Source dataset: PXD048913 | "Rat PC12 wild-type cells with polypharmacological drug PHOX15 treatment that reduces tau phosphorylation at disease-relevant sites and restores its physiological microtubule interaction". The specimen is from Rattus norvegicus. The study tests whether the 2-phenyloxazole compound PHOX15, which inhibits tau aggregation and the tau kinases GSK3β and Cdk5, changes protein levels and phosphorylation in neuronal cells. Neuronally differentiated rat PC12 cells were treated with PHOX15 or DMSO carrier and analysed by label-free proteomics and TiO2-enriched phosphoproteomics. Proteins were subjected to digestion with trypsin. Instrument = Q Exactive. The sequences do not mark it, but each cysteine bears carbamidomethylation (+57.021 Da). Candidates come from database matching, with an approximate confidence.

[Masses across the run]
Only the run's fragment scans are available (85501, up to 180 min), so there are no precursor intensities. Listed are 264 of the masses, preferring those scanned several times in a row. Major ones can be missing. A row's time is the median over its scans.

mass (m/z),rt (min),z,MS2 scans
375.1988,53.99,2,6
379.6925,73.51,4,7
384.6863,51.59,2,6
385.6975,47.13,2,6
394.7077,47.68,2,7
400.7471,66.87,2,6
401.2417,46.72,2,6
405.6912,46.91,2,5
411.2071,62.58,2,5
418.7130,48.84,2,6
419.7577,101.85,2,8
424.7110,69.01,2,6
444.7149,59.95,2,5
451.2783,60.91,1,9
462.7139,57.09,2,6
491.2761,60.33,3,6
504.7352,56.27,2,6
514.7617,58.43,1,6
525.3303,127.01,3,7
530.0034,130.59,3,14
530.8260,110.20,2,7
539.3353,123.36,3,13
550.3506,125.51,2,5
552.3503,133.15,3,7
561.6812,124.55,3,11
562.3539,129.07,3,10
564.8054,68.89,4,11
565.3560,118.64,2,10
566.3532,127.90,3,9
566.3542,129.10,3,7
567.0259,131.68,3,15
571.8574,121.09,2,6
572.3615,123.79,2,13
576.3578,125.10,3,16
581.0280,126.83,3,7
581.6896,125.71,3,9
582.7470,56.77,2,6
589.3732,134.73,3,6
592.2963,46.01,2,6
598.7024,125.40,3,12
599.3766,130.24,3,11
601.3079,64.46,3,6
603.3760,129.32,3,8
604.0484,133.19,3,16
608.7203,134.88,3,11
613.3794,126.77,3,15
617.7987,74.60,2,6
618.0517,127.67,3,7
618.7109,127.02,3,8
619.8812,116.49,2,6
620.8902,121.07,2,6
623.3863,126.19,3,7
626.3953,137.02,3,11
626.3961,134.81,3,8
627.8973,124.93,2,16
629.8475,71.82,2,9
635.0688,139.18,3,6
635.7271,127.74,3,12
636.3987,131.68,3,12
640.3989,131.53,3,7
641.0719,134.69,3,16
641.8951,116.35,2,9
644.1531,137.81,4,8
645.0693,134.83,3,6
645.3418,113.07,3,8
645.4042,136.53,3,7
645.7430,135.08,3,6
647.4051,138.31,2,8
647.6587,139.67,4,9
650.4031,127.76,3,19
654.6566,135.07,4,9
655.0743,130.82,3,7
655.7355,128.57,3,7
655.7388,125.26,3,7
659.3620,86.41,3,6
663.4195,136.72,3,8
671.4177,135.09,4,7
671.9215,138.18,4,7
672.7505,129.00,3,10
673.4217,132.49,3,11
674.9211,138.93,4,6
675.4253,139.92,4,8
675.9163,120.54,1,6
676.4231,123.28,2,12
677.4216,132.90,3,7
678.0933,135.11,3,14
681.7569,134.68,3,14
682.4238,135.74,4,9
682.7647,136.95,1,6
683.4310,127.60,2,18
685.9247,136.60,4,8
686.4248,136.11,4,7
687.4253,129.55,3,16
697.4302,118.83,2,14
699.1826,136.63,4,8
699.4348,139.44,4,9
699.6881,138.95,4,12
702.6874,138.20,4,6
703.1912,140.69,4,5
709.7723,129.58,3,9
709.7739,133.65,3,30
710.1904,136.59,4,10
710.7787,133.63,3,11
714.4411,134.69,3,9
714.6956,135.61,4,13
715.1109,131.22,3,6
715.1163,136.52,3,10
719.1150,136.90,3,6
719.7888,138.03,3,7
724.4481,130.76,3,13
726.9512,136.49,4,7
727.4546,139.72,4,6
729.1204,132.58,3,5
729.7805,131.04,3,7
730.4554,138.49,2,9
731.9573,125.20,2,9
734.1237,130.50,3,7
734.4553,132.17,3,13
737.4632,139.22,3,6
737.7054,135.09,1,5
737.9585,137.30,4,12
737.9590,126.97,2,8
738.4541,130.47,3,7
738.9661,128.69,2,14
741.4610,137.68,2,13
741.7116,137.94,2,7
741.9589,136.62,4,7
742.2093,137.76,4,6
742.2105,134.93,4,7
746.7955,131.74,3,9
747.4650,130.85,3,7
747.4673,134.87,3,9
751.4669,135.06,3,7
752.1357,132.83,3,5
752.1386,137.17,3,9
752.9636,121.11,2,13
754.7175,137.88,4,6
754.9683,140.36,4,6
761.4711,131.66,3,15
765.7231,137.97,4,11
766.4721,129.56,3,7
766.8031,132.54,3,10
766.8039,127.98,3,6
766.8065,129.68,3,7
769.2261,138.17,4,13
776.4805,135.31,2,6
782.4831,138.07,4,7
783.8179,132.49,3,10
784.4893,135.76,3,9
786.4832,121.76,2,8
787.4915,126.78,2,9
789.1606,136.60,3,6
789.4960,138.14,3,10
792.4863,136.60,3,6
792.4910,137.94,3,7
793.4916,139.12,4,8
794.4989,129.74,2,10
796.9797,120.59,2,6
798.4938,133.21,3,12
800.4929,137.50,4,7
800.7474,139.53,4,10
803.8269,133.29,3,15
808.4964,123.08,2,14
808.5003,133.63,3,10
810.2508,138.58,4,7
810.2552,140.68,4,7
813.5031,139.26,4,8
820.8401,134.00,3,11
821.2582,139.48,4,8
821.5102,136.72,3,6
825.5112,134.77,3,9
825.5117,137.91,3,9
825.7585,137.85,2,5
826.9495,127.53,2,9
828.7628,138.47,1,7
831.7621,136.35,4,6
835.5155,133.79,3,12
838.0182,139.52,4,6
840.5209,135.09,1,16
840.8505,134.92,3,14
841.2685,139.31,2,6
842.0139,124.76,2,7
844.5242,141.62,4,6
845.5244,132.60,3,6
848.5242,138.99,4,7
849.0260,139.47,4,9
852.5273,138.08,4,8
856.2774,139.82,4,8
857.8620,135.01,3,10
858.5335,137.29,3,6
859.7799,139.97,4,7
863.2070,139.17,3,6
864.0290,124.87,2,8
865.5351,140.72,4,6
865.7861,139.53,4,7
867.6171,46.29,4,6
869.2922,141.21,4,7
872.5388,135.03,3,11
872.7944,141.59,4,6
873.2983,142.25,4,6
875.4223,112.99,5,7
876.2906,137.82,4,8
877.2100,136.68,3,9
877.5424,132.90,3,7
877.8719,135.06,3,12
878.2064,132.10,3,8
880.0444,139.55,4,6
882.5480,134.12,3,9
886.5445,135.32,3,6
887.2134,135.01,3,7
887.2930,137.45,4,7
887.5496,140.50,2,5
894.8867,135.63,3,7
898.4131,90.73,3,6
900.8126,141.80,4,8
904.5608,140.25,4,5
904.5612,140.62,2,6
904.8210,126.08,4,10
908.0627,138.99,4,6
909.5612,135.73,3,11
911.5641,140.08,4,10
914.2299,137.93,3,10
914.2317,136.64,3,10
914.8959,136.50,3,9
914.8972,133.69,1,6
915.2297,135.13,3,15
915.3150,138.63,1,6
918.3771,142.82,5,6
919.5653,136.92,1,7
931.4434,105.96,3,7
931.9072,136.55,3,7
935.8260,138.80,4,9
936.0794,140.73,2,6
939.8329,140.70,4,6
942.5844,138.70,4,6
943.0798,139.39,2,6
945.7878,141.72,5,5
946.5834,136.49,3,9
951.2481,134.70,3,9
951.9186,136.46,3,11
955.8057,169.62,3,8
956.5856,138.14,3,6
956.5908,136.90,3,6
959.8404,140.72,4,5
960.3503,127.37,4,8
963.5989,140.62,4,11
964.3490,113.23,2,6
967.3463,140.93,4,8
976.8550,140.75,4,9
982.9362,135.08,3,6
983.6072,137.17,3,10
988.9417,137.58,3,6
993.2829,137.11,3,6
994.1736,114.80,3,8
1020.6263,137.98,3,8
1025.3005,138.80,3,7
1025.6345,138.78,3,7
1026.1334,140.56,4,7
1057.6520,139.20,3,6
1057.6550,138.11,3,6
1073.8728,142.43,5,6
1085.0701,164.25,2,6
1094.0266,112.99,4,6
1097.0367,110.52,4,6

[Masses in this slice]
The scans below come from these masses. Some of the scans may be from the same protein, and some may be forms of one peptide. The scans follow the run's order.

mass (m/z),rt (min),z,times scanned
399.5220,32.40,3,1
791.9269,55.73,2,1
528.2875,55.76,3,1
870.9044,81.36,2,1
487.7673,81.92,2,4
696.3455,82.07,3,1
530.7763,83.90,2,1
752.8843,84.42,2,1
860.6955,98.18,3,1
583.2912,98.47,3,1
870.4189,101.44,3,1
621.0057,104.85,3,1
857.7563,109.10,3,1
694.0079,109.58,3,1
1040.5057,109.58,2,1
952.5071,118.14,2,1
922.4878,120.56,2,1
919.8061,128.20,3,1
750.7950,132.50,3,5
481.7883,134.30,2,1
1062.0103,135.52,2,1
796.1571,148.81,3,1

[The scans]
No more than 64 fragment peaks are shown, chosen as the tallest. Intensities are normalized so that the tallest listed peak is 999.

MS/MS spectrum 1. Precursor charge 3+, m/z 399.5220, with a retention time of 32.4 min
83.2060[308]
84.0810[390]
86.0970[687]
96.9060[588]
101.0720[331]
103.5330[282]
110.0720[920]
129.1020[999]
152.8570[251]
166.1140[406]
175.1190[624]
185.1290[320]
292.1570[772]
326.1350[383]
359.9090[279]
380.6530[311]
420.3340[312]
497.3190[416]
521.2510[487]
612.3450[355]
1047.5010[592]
Match: no confident match

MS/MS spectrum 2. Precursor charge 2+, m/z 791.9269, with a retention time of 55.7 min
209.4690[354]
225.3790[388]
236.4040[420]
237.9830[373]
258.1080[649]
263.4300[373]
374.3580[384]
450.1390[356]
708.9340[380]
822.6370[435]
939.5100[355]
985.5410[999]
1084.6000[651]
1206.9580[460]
Match: AADLQVQVTREPQK
Probability correct: 60%
Other candidates: something else - 40%
Protein: Branched-chain-amino-acid aminotransferase, mitochondrial (Bcat2, O35854), if the peptide is right
Labelled peaks: 258.11 = b3 | 985.54 = y8 | 1084.60 = y9

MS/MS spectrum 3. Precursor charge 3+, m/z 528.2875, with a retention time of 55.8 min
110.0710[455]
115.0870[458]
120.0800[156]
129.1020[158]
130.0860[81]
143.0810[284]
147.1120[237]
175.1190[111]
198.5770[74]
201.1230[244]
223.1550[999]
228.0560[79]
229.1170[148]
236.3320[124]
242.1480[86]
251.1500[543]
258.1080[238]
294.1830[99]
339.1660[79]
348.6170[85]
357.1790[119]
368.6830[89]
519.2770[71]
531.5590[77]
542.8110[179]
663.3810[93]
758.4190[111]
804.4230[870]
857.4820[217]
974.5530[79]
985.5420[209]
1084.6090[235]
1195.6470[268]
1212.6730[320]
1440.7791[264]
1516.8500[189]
Match: AADLQVQVTREPQK
Probability correct: 99%
Protein: Branched-chain-amino-acid aminotransferase, mitochondrial (Bcat2, O35854)
Labelled peaks: 115.09 = a2 | 129.10 = y1-H2O | 130.09 = y1-NH3 | 143.08 = b2 | 147.11 = y1 | 258.11 = b3 | 357.18 = internal DLQ | 542.81 = y9^2 | 663.38 = y11^2 | 758.42 = y6 | 857.48 = y7 | 985.54 = y8 | 1084.61 = y9 | 1195.65 = y10-NH3 | 1212.67 = y10 | 1440.78 = y12

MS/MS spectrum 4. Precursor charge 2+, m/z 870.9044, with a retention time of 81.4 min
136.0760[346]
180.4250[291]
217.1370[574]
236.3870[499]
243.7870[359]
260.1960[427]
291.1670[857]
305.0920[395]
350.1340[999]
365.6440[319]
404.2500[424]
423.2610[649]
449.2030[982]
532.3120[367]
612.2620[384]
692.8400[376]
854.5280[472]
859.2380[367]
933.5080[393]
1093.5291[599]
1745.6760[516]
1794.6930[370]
Match: MLSCGVCTSNVQLSGK
Probability correct: 90%
Protein: NADP-retinol dehydrogenase (Rdh11, Q6TUD3)
Labelled peaks: 217.14 = a2 | 291.17 = y3 | 305.09 = internal SCG | 404.25 = y4 | 532.31 = y5 | 933.51 = y9 | 1093.53 = y10

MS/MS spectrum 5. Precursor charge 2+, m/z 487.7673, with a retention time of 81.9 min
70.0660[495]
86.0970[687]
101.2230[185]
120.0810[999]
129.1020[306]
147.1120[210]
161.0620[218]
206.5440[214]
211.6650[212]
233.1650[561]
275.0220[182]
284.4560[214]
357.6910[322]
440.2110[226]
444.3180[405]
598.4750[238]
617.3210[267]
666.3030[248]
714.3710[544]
Match: KTQENINK
Probability correct: 40%
Other candidates: something else - 60%
Protein: Nucleic acid binding protein (A0ABK0LF32), if the peptide is right
Labelled peaks: 86.10 = imm. L/I | 129.10 = y1-H2O | 147.11 = y1 | 357.69 = b6^2 | 617.32 = y5 | 714.37 = b6

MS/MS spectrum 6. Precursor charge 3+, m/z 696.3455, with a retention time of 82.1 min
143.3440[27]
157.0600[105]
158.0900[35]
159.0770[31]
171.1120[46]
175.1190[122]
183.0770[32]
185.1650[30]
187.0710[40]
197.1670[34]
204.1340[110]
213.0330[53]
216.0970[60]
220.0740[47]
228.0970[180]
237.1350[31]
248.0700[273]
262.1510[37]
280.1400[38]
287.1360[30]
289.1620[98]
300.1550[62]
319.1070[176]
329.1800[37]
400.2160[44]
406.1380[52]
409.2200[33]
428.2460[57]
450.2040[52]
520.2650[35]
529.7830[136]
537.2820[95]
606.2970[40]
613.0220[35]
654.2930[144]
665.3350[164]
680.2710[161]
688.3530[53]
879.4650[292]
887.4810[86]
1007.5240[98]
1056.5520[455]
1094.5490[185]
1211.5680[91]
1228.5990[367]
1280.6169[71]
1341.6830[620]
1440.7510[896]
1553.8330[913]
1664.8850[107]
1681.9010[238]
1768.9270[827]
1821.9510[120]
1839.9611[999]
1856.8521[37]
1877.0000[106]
Match: SCASQLVLGDNSPALRENR
Probability correct: 99%
Protein: Aspartate aminotransferase, cytoplasmic (Got1, P13221)
Labelled peaks: 158.09 = y1-NH3 | 159.08 = internal AS | 171.11 = internal LG | 175.12 = y1 | 216.10 = internal SQ | 220.07 = a2 | 248.07 = b2 | 287.14 = internal ASQ | 289.16 = y2 | 319.11 = b3 | 329.18 = internal SQL | 400.22 = internal ASQL | 406.14 = b4 | 428.25 = y7^2 | 520.27 = y9-NH3^2 | 606.30 = y11-NH3^2 | 1056.55 = y9 | 1211.57 = y11-NH3 | 1228.60 = y11 | 1341.68 = y12 | 1440.75 = y13 | 1553.83 = y14 | 1681.90 = y15 | 1768.93 = y16 | 1821.95 = y17-H2O | 1839.96 = y17

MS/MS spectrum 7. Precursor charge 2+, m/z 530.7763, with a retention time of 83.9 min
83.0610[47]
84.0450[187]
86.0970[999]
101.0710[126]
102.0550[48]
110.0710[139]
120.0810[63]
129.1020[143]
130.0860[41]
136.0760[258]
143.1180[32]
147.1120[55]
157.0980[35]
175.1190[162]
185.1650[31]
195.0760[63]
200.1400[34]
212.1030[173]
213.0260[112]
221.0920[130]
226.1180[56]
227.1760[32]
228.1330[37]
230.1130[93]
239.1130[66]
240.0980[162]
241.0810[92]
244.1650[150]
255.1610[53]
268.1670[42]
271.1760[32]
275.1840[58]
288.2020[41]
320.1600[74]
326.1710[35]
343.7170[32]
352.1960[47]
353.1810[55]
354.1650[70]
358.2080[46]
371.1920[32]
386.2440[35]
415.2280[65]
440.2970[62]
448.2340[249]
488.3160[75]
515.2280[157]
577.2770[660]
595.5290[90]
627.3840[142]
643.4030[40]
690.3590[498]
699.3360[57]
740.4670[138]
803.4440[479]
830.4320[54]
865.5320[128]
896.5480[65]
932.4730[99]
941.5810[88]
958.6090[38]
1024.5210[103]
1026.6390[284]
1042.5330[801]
Match: QELLECIR
Probability correct: 99%
Protein: Branched-chain-amino-acid aminotransferase, mitochondrial (Bcat2, O35854)
Labelled peaks: 84.05 = imm. E-H2O | 86.10 = imm. L/I | 101.07 = a1 | 102.06 = imm. E | 175.12 = y1 | 227.18 = internal LL | 230.11 = a2 | 240.10 = b2-H2O | 241.08 = b2-NH3 | 271.18 = y2-NH3 | 288.20 = y2 | 353.18 = b3-H2O | 354.17 = b3-NH3 | 371.19 = b3 | 448.23 = y3 | 577.28 = y4 | 690.36 = y5 | 803.44 = y6

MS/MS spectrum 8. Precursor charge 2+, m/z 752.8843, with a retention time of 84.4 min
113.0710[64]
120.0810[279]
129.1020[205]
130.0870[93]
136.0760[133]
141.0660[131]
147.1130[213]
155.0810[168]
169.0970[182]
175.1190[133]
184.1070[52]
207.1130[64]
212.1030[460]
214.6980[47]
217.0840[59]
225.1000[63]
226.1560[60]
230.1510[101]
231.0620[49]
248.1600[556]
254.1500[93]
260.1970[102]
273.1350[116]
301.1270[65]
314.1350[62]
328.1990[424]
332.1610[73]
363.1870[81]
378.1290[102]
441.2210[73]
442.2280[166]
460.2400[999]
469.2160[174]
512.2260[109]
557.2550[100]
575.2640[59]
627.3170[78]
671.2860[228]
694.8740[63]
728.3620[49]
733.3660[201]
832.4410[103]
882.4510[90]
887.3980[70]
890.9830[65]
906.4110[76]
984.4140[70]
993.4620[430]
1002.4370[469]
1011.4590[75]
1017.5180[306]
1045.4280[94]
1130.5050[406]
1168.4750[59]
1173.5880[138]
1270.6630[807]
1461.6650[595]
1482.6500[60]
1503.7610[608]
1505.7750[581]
Match: FSPGVGQVGATDEIK
Probability correct: 99%
Protein: E3 ubiquitin-protein ligase (Ubr2, D5MTH0)
Labelled peaks: 120.08 = imm. F | 129.10 = y1-H2O | 130.09 = y1-NH3 | 147.11 = y1 | 207.11 = a2 | 254.15 = internal PGV | 260.20 = y2 | 332.16 = b3 | 627.32 = y13-NH3^2 | 733.37 = y7 | 832.44 = y8 | 882.45 = b10-H2O | 1017.52 = y10 | 1270.66 = y13

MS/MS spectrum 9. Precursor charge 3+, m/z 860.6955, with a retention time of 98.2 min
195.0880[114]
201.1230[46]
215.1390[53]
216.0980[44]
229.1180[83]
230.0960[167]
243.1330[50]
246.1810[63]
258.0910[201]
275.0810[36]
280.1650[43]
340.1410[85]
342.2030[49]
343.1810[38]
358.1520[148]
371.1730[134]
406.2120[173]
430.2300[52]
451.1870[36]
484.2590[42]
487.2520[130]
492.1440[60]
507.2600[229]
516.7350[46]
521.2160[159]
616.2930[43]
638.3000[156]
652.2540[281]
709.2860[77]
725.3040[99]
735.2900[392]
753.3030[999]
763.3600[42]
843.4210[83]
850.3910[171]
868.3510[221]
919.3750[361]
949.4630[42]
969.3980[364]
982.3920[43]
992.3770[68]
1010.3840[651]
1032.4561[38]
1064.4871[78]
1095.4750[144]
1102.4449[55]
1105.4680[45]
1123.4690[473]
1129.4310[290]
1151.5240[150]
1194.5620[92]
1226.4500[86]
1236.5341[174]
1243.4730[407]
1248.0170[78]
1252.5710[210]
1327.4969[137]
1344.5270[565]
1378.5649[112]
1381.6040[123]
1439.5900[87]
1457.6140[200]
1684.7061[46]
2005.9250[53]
Match: HGYYMTPCILTNCTDDMTCVK
Probability correct: 99%
Protein: 4-trimethylaminobutyraldehyde dehydrogenase (Aldh9a1, Q9JLJ3)
Labelled peaks: 195.09 = b2 | 215.14 = internal LT | 216.10 = internal TN | 230.10 = internal PC-CO | 246.18 = y2 | 258.09 = internal PC | 275.08 = internal NC | 340.14 = b3-H2O | 358.15 = b3 | 371.17 = internal PCI | 406.21 = y3 | 484.26 = internal PCIL | 507.26 = y4 | 521.22 = b4 | 638.30 = y5 | 652.25 = b5 | 725.30 = a6 | 735.29 = b6-H2O | 753.30 = b6 | 868.35 = y7 | 969.40 = y8 | 982.39 = a8 | 992.38 = b8-H2O | 1010.38 = b8 | 1095.48 = a9 | 1105.47 = b9-H2O | 1123.47 = b9 | 1129.43 = y9 | 1226.45 = y10-NH3 | 1243.47 = y10 | 1327.50 = y11-NH3 | 1344.53 = y11 | 1439.59 = y12-H2O | 1457.61 = y12

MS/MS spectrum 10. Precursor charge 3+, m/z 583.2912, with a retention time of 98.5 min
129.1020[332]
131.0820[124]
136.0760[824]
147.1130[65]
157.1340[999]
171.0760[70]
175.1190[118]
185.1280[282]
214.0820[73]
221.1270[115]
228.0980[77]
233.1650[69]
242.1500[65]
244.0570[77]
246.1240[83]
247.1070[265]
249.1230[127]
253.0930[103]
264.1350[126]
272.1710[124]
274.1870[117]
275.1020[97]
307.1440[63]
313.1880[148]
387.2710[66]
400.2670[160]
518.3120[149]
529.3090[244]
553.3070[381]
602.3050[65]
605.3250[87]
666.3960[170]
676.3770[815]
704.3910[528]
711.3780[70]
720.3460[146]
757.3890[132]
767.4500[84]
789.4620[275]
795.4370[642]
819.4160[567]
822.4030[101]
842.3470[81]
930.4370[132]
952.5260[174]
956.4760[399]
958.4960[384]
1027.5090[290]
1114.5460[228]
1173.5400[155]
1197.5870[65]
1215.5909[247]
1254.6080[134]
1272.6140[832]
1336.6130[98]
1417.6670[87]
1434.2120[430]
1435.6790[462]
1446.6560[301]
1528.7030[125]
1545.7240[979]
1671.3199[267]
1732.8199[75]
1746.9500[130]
Match: AIQYGTSAHDWMLRV
Probability correct: 99%
Protein: Branched-chain-amino-acid aminotransferase, mitochondrial (Bcat2, O35854)
Labelled peaks: 136.08 = imm. Y | 157.13 = a2 | 185.13 = b2 | 242.15 = internal IQ | 253.09 = internal HD | 274.19 = y2 | 313.19 = b3 | 387.27 = y3 | 518.31 = y4 | 704.39 = y5 | 819.42 = y6 | 956.48 = y7 | 1027.51 = y8 | 1114.55 = y9 | 1197.59 = y10-H2O | 1215.59 = y10 | 1254.61 = y11-H2O | 1272.61 = y11 | 1417.67 = y12-H2O | 1435.68 = y12 | 1545.72 = y13-H2O

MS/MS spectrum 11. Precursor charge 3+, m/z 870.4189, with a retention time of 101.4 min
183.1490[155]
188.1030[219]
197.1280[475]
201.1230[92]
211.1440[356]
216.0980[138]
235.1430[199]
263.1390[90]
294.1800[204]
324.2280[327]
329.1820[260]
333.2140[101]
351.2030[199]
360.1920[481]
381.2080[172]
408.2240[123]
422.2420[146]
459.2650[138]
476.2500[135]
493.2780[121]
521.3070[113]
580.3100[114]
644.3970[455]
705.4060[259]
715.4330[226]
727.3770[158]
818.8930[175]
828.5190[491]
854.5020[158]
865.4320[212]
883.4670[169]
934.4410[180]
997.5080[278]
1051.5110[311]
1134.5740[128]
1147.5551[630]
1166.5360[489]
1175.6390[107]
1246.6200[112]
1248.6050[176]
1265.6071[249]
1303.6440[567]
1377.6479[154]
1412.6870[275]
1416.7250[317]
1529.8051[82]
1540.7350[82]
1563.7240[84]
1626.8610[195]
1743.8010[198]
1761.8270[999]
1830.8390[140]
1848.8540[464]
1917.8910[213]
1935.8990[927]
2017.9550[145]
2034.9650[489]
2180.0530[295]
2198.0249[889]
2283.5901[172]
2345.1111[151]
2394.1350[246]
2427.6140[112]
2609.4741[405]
Match: NTPVYVSSPTWENHNGVFSAAGFK
Probability correct: 99%
Protein: Aspartate aminotransferase, cytoplasmic (Got1, P13221)
Labelled peaks: 188.10 = a2 | 197.13 = internal PV | 216.10 = b2 | 235.14 = internal VY-CO | 263.14 = internal VY | 294.18 = y2 | 351.20 = y3 | 360.19 = internal PVY | 422.24 = y4 | 476.25 = y5-NH3 | 493.28 = y5 | 580.31 = y6 | 727.38 = y7 | 883.47 = y9 | 997.51 = y10 | 1134.57 = y11 | 1248.61 = y12 | 1377.65 = y13 | 1563.72 = y14 | 1743.80 = y16-H2O | 1761.83 = y16 | 1830.84 = y17-H2O | 1848.85 = y17 | 1917.89 = y18-H2O | 1935.90 = y18 | 2017.96 = y19-NH3 | 2034.97 = y19 | 2180.05 = y20-H2O | 2198.02 = y20 | 2394.14 = y22
Probable second peptide in the scan: IPIIGVGGVSSGQDALEK/2 at m/z 870.48, with 211.14 = b2 | 324.23 = b3 | 934.44 = y9 | 1147.56 = y12 | 1246.62 = y13 | 1303.64 = y14 | 1416.73 = y15 | 1626.86 = y17

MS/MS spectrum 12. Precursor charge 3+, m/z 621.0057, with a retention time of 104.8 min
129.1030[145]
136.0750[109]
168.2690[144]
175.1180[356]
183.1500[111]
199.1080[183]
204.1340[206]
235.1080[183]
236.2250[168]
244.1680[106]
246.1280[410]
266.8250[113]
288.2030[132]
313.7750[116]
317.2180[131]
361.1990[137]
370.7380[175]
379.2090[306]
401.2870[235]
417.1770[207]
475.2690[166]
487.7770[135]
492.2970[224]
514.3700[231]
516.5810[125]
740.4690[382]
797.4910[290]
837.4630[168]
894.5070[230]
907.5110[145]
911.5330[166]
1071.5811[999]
Match: QLHIPTMENGPELILR
Probability correct: 99%
Protein: Branched-chain-amino-acid aminotransferase, mitochondrial (Bcat2, O35854)
Labelled peaks: 175.12 = y1 | 199.11 = internal PT | 288.20 = y2 | 361.20 = b3-H2O | 370.74 = y6^2 | 379.21 = b3 | 401.29 = y3 | 475.27 = b4-NH3 | 492.30 = b4 | 514.37 = y4 | 740.47 = y6 | 797.49 = y7 | 894.51 = y8-NH3 | 911.53 = y8

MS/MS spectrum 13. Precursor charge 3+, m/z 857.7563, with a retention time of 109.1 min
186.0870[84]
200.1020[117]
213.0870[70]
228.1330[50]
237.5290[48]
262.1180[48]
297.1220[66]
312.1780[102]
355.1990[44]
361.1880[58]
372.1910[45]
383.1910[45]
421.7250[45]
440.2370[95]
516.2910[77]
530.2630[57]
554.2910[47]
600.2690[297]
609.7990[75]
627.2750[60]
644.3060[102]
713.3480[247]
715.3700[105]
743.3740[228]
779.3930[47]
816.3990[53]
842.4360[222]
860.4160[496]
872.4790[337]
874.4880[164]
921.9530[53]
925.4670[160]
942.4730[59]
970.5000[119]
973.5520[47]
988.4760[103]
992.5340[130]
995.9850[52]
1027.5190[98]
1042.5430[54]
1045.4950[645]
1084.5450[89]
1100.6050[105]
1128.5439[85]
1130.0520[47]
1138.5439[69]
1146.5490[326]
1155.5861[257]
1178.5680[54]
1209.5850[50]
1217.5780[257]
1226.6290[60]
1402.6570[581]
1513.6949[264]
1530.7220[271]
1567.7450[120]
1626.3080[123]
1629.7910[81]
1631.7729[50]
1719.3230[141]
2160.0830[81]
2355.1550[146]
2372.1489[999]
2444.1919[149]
Match: AGAPN(+0.98)GLFNVVQGGAATGQFLCQHR
Probability correct: 75%
Other candidates: AGAPNGLFN(+0.98)VVQGGAATGQFLCQHR - 5%; something else - 20%
Too few site-determining ions to place the modification firmly.
Protein: 4-trimethylaminobutyraldehyde dehydrogenase (Aldh9a1, Q9JLJ3), if the peptide is right
Labelled peaks for the leading candidate: 186.09 = internal QG | 200.10 = b3 | 213.09 = internal PN(+0.98) | 228.13 = internal VQ | 262.12 = internal FN | 312.18 = y2 | 361.19 = internal FNV | 383.19 = internal PN(+0.98)GL | 440.24 = y3 | 530.26 = internal PN(+0.98)GLF | 600.27 = y4 | 644.31 = internal PN(+0.98)GLFN | 713.35 = y5 | 860.42 = y6 | 921.95 = y17^2 | 942.47 = b10 | 988.48 = y7 | 1045.50 = y8 | 1128.54 = y9-H2O | 1146.55 = y9 | 1209.59 = b13-NH3 | 1217.58 = y10 | 1226.63 = b13 | 1402.66 = y13 | 1513.69 = y14-NH3 | 1530.72 = y14 | 1629.79 = y15 | 2160.08 = y20 | 2355.16 = y22-NH3 | 2372.15 = y22

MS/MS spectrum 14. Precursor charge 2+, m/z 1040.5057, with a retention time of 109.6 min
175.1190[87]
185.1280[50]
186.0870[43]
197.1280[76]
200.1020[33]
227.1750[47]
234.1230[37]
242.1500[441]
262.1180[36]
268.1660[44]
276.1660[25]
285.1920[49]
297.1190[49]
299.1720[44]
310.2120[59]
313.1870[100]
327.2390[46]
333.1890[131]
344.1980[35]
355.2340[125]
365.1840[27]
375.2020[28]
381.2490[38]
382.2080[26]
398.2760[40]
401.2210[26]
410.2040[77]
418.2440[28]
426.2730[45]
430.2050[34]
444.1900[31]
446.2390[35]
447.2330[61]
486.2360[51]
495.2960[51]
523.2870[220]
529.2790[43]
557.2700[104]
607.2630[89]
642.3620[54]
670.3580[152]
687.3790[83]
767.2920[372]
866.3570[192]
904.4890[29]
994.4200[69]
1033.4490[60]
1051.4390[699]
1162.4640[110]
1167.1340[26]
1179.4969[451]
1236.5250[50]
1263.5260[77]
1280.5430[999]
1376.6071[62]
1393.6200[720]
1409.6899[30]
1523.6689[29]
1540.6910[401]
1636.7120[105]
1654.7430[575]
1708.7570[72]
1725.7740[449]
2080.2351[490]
Match: GALLANFLTQGQVCCNGTR
Probability correct: 99%
Protein: 4-trimethylaminobutyraldehyde dehydrogenase (Aldh9a1, Q9JLJ3)
Labelled peaks: 175.12 = y1 | 185.13 = internal AL | 186.09 = internal AN | 227.18 = internal LL | 234.12 = internal NF-CO | 242.15 = b3 | 262.12 = internal NF | 276.17 = y2 | 299.17 = internal LAN | 327.24 = a4 | 333.19 = y3 | 355.23 = b4 | 375.20 = internal NFL | 398.28 = a5 | 426.27 = b5 | 430.21 = y4-NH3 | 446.24 = internal LANF | 447.23 = y4 | 523.29 = b6-NH3 | 607.26 = y5 | 670.36 = b7-NH3 | 687.38 = b7 | 767.29 = y6 | 866.36 = y7 | 994.42 = y8 | 1051.44 = y9 | 1162.46 = y10-NH3 | 1179.50 = y10 | 1263.53 = y11-NH3 | 1280.54 = y11 | 1376.61 = y12-NH3 | 1393.62 = y12 | 1523.67 = y13-NH3 | 1540.69 = y13 | 1636.71 = y14-H2O | 1654.74 = y14 | 1708.76 = y15-NH3 | 1725.77 = y15

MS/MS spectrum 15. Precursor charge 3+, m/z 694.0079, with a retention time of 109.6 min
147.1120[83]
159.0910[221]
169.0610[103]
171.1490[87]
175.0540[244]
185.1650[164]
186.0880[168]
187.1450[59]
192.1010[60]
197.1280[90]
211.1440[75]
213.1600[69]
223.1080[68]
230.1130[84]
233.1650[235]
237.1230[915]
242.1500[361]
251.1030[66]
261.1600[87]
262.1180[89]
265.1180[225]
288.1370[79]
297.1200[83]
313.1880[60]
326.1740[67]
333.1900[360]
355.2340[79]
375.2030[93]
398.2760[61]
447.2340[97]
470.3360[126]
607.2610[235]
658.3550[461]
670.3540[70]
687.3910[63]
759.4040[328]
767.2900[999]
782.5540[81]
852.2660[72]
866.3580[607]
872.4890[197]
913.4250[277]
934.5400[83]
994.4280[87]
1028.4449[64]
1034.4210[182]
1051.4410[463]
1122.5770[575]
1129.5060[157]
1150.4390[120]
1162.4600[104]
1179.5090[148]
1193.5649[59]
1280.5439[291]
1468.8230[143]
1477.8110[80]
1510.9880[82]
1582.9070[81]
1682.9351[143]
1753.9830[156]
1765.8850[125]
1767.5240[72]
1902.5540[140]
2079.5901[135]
The same neutral mass as scan 14, in a different charge state and at about the same time. Shared peaks include scan 14's y4, y5, y6, y7, y8, y9, y10 and y11.
Match: GALLANFLTQGQVCCNGTR
Probability correct: 99%
Protein: 4-trimethylaminobutyraldehyde dehydrogenase (Aldh9a1, Q9JLJ3)
Labelled peaks: 242.15 = b3 | 333.19 = y3 | 355.23 = b4 | 375.20 = internal NFL | 447.23 = y4 | 607.26 = y5 | 670.35 = b7-NH3 | 687.39 = b7 | 767.29 = y6 | 866.36 = y7 | 994.43 = y8 | 1034.42 = y9-NH3 | 1051.44 = y9 | 1162.46 = y10-NH3 | 1179.51 = y10 | 1280.54 = y11
Probable second peptide in the scan: TYSYLTPDLWK/2 at m/z 693.85, with 147.11 = y1 | 265.12 = b2 | 658.36 = y5 | 759.40 = y6 | 872.49 = y7 | 1122.58 = y9

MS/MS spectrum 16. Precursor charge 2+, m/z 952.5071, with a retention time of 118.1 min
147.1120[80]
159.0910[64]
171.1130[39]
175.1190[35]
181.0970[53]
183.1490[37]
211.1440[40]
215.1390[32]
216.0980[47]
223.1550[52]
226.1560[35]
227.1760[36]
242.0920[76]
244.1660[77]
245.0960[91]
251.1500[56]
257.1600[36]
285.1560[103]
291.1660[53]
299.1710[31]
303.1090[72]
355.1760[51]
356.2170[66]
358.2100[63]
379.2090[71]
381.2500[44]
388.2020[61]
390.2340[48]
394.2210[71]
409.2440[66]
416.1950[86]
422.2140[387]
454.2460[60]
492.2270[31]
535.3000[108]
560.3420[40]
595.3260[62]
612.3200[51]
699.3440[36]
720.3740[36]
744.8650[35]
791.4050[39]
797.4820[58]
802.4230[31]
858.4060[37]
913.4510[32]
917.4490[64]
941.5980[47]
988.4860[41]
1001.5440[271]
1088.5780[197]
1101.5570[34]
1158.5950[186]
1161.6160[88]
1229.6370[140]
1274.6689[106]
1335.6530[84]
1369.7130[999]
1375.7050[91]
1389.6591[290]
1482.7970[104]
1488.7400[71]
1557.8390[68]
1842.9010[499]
Match: (+43.01)-QLHIPTMENGPELILR
Probability correct: 40%
Other candidates: something else - 60%
Protein: Branched-chain-amino-acid aminotransferase, mitochondrial (Bcat2, O35854), if the peptide is right
Labelled peaks: 175.12 = y1 | 257.16 = a2 | 285.16 = b2 | 356.22 = internal ELI | 394.22 = a3 | 422.21 = b3 | 535.30 = b4 | 797.48 = y7 | 1369.71 = y12 | 1482.80 = y13

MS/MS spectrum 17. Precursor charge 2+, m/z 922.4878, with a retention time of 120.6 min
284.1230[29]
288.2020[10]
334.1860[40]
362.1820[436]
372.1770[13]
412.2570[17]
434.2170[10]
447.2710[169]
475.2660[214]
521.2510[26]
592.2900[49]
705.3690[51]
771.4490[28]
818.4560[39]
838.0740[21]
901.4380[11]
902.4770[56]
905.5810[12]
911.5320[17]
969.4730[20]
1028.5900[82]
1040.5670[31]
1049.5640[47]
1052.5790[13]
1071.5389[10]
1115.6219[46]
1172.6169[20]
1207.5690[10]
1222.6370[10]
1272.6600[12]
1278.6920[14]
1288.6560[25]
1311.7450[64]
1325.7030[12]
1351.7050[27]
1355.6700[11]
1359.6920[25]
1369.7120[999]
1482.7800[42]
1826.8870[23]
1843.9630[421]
Against scan 12, the neutral mass is about 17.03 Da lighter. The peaks in common include scan 12's y2 and y8. Moved by the same mass: scan 12's b3 to 362.18, b4 to 475.27.
Match: (-17.03)-QLHIPTMENGPELILR
Probability correct: 90%
Protein: Branched-chain-amino-acid aminotransferase, mitochondrial (Bcat2, O35854)
Labelled peaks: 284.12 = internal GPE | 288.20 = y2 | 334.19 = a3 | 362.18 = b3 | 447.27 = a4 | 475.27 = b4 | 911.53 = y8 | 1040.57 = y9 | 1272.66 = y11 | 1351.71 = y12-H2O | 1369.71 = y12 | 1843.96 = precursor

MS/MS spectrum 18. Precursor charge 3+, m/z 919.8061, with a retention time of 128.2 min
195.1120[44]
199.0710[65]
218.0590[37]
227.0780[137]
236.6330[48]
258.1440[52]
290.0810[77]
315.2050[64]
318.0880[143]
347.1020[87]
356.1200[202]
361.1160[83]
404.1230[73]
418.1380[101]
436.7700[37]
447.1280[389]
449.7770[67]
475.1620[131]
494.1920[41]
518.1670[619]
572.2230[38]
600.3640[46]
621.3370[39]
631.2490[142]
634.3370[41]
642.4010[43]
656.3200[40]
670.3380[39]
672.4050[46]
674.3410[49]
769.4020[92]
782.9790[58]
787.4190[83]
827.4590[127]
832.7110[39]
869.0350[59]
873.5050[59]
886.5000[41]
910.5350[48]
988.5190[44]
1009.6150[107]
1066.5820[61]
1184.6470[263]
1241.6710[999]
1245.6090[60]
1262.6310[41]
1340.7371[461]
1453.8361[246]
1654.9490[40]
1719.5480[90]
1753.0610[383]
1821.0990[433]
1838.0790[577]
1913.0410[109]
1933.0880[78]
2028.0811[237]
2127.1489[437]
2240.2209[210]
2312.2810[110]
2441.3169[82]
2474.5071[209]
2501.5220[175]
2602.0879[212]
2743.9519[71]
Match: unassigned

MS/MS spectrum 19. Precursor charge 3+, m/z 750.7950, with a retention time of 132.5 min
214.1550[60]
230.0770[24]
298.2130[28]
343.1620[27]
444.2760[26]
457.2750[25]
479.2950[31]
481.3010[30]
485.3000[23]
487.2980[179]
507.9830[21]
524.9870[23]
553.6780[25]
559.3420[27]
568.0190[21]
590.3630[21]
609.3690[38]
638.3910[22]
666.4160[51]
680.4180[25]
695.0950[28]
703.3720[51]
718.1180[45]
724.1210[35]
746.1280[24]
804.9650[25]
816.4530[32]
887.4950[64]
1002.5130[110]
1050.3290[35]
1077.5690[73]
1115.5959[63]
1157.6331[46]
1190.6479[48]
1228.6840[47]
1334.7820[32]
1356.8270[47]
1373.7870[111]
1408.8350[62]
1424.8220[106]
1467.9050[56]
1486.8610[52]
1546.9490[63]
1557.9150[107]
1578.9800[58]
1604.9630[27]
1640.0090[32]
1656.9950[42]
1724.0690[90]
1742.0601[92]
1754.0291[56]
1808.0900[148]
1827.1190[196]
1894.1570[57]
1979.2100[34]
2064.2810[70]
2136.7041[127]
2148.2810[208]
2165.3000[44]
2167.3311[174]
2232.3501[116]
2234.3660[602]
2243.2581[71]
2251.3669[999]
Match: no peptide assigned
Several fragments fit a peptide of similar m/z: QIGSVIRNPEILAIAPVLLDALTDPSRK/4 at m/z 750.69, with 487.30 = y4 | 703.37 = y6 | 816.45 = y7 | 887.50 = y8 | 1228.68 = y11

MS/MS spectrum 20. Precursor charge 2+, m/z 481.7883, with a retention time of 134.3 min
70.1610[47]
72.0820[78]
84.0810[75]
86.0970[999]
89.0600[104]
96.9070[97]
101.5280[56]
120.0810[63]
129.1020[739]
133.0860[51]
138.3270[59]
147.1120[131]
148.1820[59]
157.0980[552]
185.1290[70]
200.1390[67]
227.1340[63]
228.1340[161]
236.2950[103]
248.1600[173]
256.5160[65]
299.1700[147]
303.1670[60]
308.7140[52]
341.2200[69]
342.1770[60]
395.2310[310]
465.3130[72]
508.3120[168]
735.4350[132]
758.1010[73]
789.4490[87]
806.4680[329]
Match: (+43.01)-LANILFTK
Probability correct: 85%
Other candidates: something else - 15%
Protein: NADP-retinol dehydrogenase (Rdh11, Q6TUD3)
Labelled peaks: 84.08 = imm. K-NH3 | 86.10 = imm. L/I | 120.08 = imm. F | 129.10 = a1 | 147.11 = y1 | 157.10 = b1 | 200.14 = a2 | 228.13 = b2 | 248.16 = y2 | 299.17 = internal ANI | 341.22 = internal NIL | 342.18 = b3 | 395.23 = y3 | 508.31 = y4 | 735.44 = y6 | 789.45 = y7-NH3 | 806.47 = y7

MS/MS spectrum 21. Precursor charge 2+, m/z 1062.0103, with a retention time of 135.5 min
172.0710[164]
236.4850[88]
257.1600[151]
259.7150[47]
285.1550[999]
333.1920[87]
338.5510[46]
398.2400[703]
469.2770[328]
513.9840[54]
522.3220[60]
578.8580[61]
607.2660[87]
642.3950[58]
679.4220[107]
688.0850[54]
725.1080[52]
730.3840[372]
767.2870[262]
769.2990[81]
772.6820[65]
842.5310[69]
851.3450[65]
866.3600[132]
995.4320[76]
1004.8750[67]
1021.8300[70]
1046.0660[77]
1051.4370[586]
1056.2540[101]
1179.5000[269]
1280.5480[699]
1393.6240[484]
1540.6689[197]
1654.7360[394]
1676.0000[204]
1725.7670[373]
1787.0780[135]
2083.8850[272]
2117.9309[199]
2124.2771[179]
Relative to scan 15, the neutral mass is about 43.00 Da heavier. The peaks in common include that scan's y3, y5, y6, y7, y9, y10 and y11. Shifted by that mass: that scan's b3 to 285.16, b4 to 398.24, b7 to 730.38.
Match: (+43.01)-GALLANFLTQGQVCCNGTR
Probability correct: 90%
Protein: 4-trimethylaminobutyraldehyde dehydrogenase (Aldh9a1, Q9JLJ3)
Labelled peaks: 172.07 = b2 | 257.16 = a3 | 285.16 = b3 | 333.19 = y3 | 398.24 = b4 | 469.28 = b5 | 607.27 = y5 | 730.38 = b7 | 767.29 = y6 | 866.36 = y7 | 1051.44 = y9 | 1179.50 = y10 | 1280.55 = y11 | 1393.62 = y12 | 1540.67 = y13 | 1654.74 = y14 | 1725.77 = y15

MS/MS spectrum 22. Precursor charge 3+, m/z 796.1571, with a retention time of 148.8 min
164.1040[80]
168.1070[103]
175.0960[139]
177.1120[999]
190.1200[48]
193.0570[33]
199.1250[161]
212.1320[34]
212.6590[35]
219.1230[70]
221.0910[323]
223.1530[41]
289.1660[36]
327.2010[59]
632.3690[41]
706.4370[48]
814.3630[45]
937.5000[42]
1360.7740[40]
Match: unassigned

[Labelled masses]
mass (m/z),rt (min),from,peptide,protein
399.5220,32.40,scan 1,not assigned,-
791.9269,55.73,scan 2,AADLQVQVTREPQK (uncertain),"Bcat2, if the peptide is right"
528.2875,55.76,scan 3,AADLQVQVTREPQK,Bcat2
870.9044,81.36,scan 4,MLSCGVCTSNVQLSGK,Rdh11
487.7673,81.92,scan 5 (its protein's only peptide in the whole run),KTQENINK (only a guess),"Nucleic acid binding protein (A0ABK0LF32), if the peptide is right (rests on one peptide)"
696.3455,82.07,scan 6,SCASQLVLGDNSPALRENR,Got1
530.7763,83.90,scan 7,QELLECIR,Bcat2
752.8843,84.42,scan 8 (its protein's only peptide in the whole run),FSPGVGQVGATDEIK,Ubr2 (rests on one peptide)
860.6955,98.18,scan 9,HGYYMTPCILTNCTDDMTCVK,Aldh9a1
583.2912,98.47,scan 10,AIQYGTSAHDWMLRV,Bcat2
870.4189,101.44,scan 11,NTPVYVSSPTWENHNGVFSAAGFK,Got1
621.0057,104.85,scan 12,QLHIPTMENGPELILR,Bcat2
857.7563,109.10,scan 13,AGAPN(+0.98)GLFNVVQGGAATGQFLCQHR (uncertain),"Aldh9a1, if the peptide is right"
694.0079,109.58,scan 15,GALLANFLTQGQVCCNGTR,Aldh9a1
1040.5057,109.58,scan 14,GALLANFLTQGQVCCNGTR,Aldh9a1
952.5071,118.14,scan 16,(+43.01)-QLHIPTMENGPELILR (only a guess),"Bcat2, if the peptide is right"
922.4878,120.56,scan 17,(-17.03)-QLHIPTMENGPELILR,Bcat2
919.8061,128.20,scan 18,not assigned,-
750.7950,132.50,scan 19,not assigned,-
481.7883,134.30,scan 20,(+43.01)-LANILFTK,Rdh11
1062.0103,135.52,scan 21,(+43.01)-GALLANFLTQGQVCCNGTR,Aldh9a1
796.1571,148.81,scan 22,not assigned,-

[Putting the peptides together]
- Scans 3, 7, 10, 12 and 17: 4 peptides of Branched-chain-amino-acid aminotransferase, mitochondrial (Bcat2, O35854). These scans cover residues 34-47, 143-150, 357-372 and 379-393 of its 393 residues. Scans 2 and 16 may belong here too.
- Scans 4 and 20: 2 peptides of NADP-retinol dehydrogenase (Rdh11, Q6TUD3). These scans cover residues 70-85 and 288-295 of its 407 residues.
- Scans 6 and 11: 2 peptides of Aspartate aminotransferase, cytoplasmic (Got1, P13221). These scans cover residues 82-100 and 131-154 of its 413 residues.
- Scans 9, 14, 15 and 21: 2 peptides of 4-trimethylaminobutyraldehyde dehydrogenase (Aldh9a1, Q9JLJ3). These scans cover residues 275-293 and 369-389 of its 494 residues. Scan 13 may belong here too.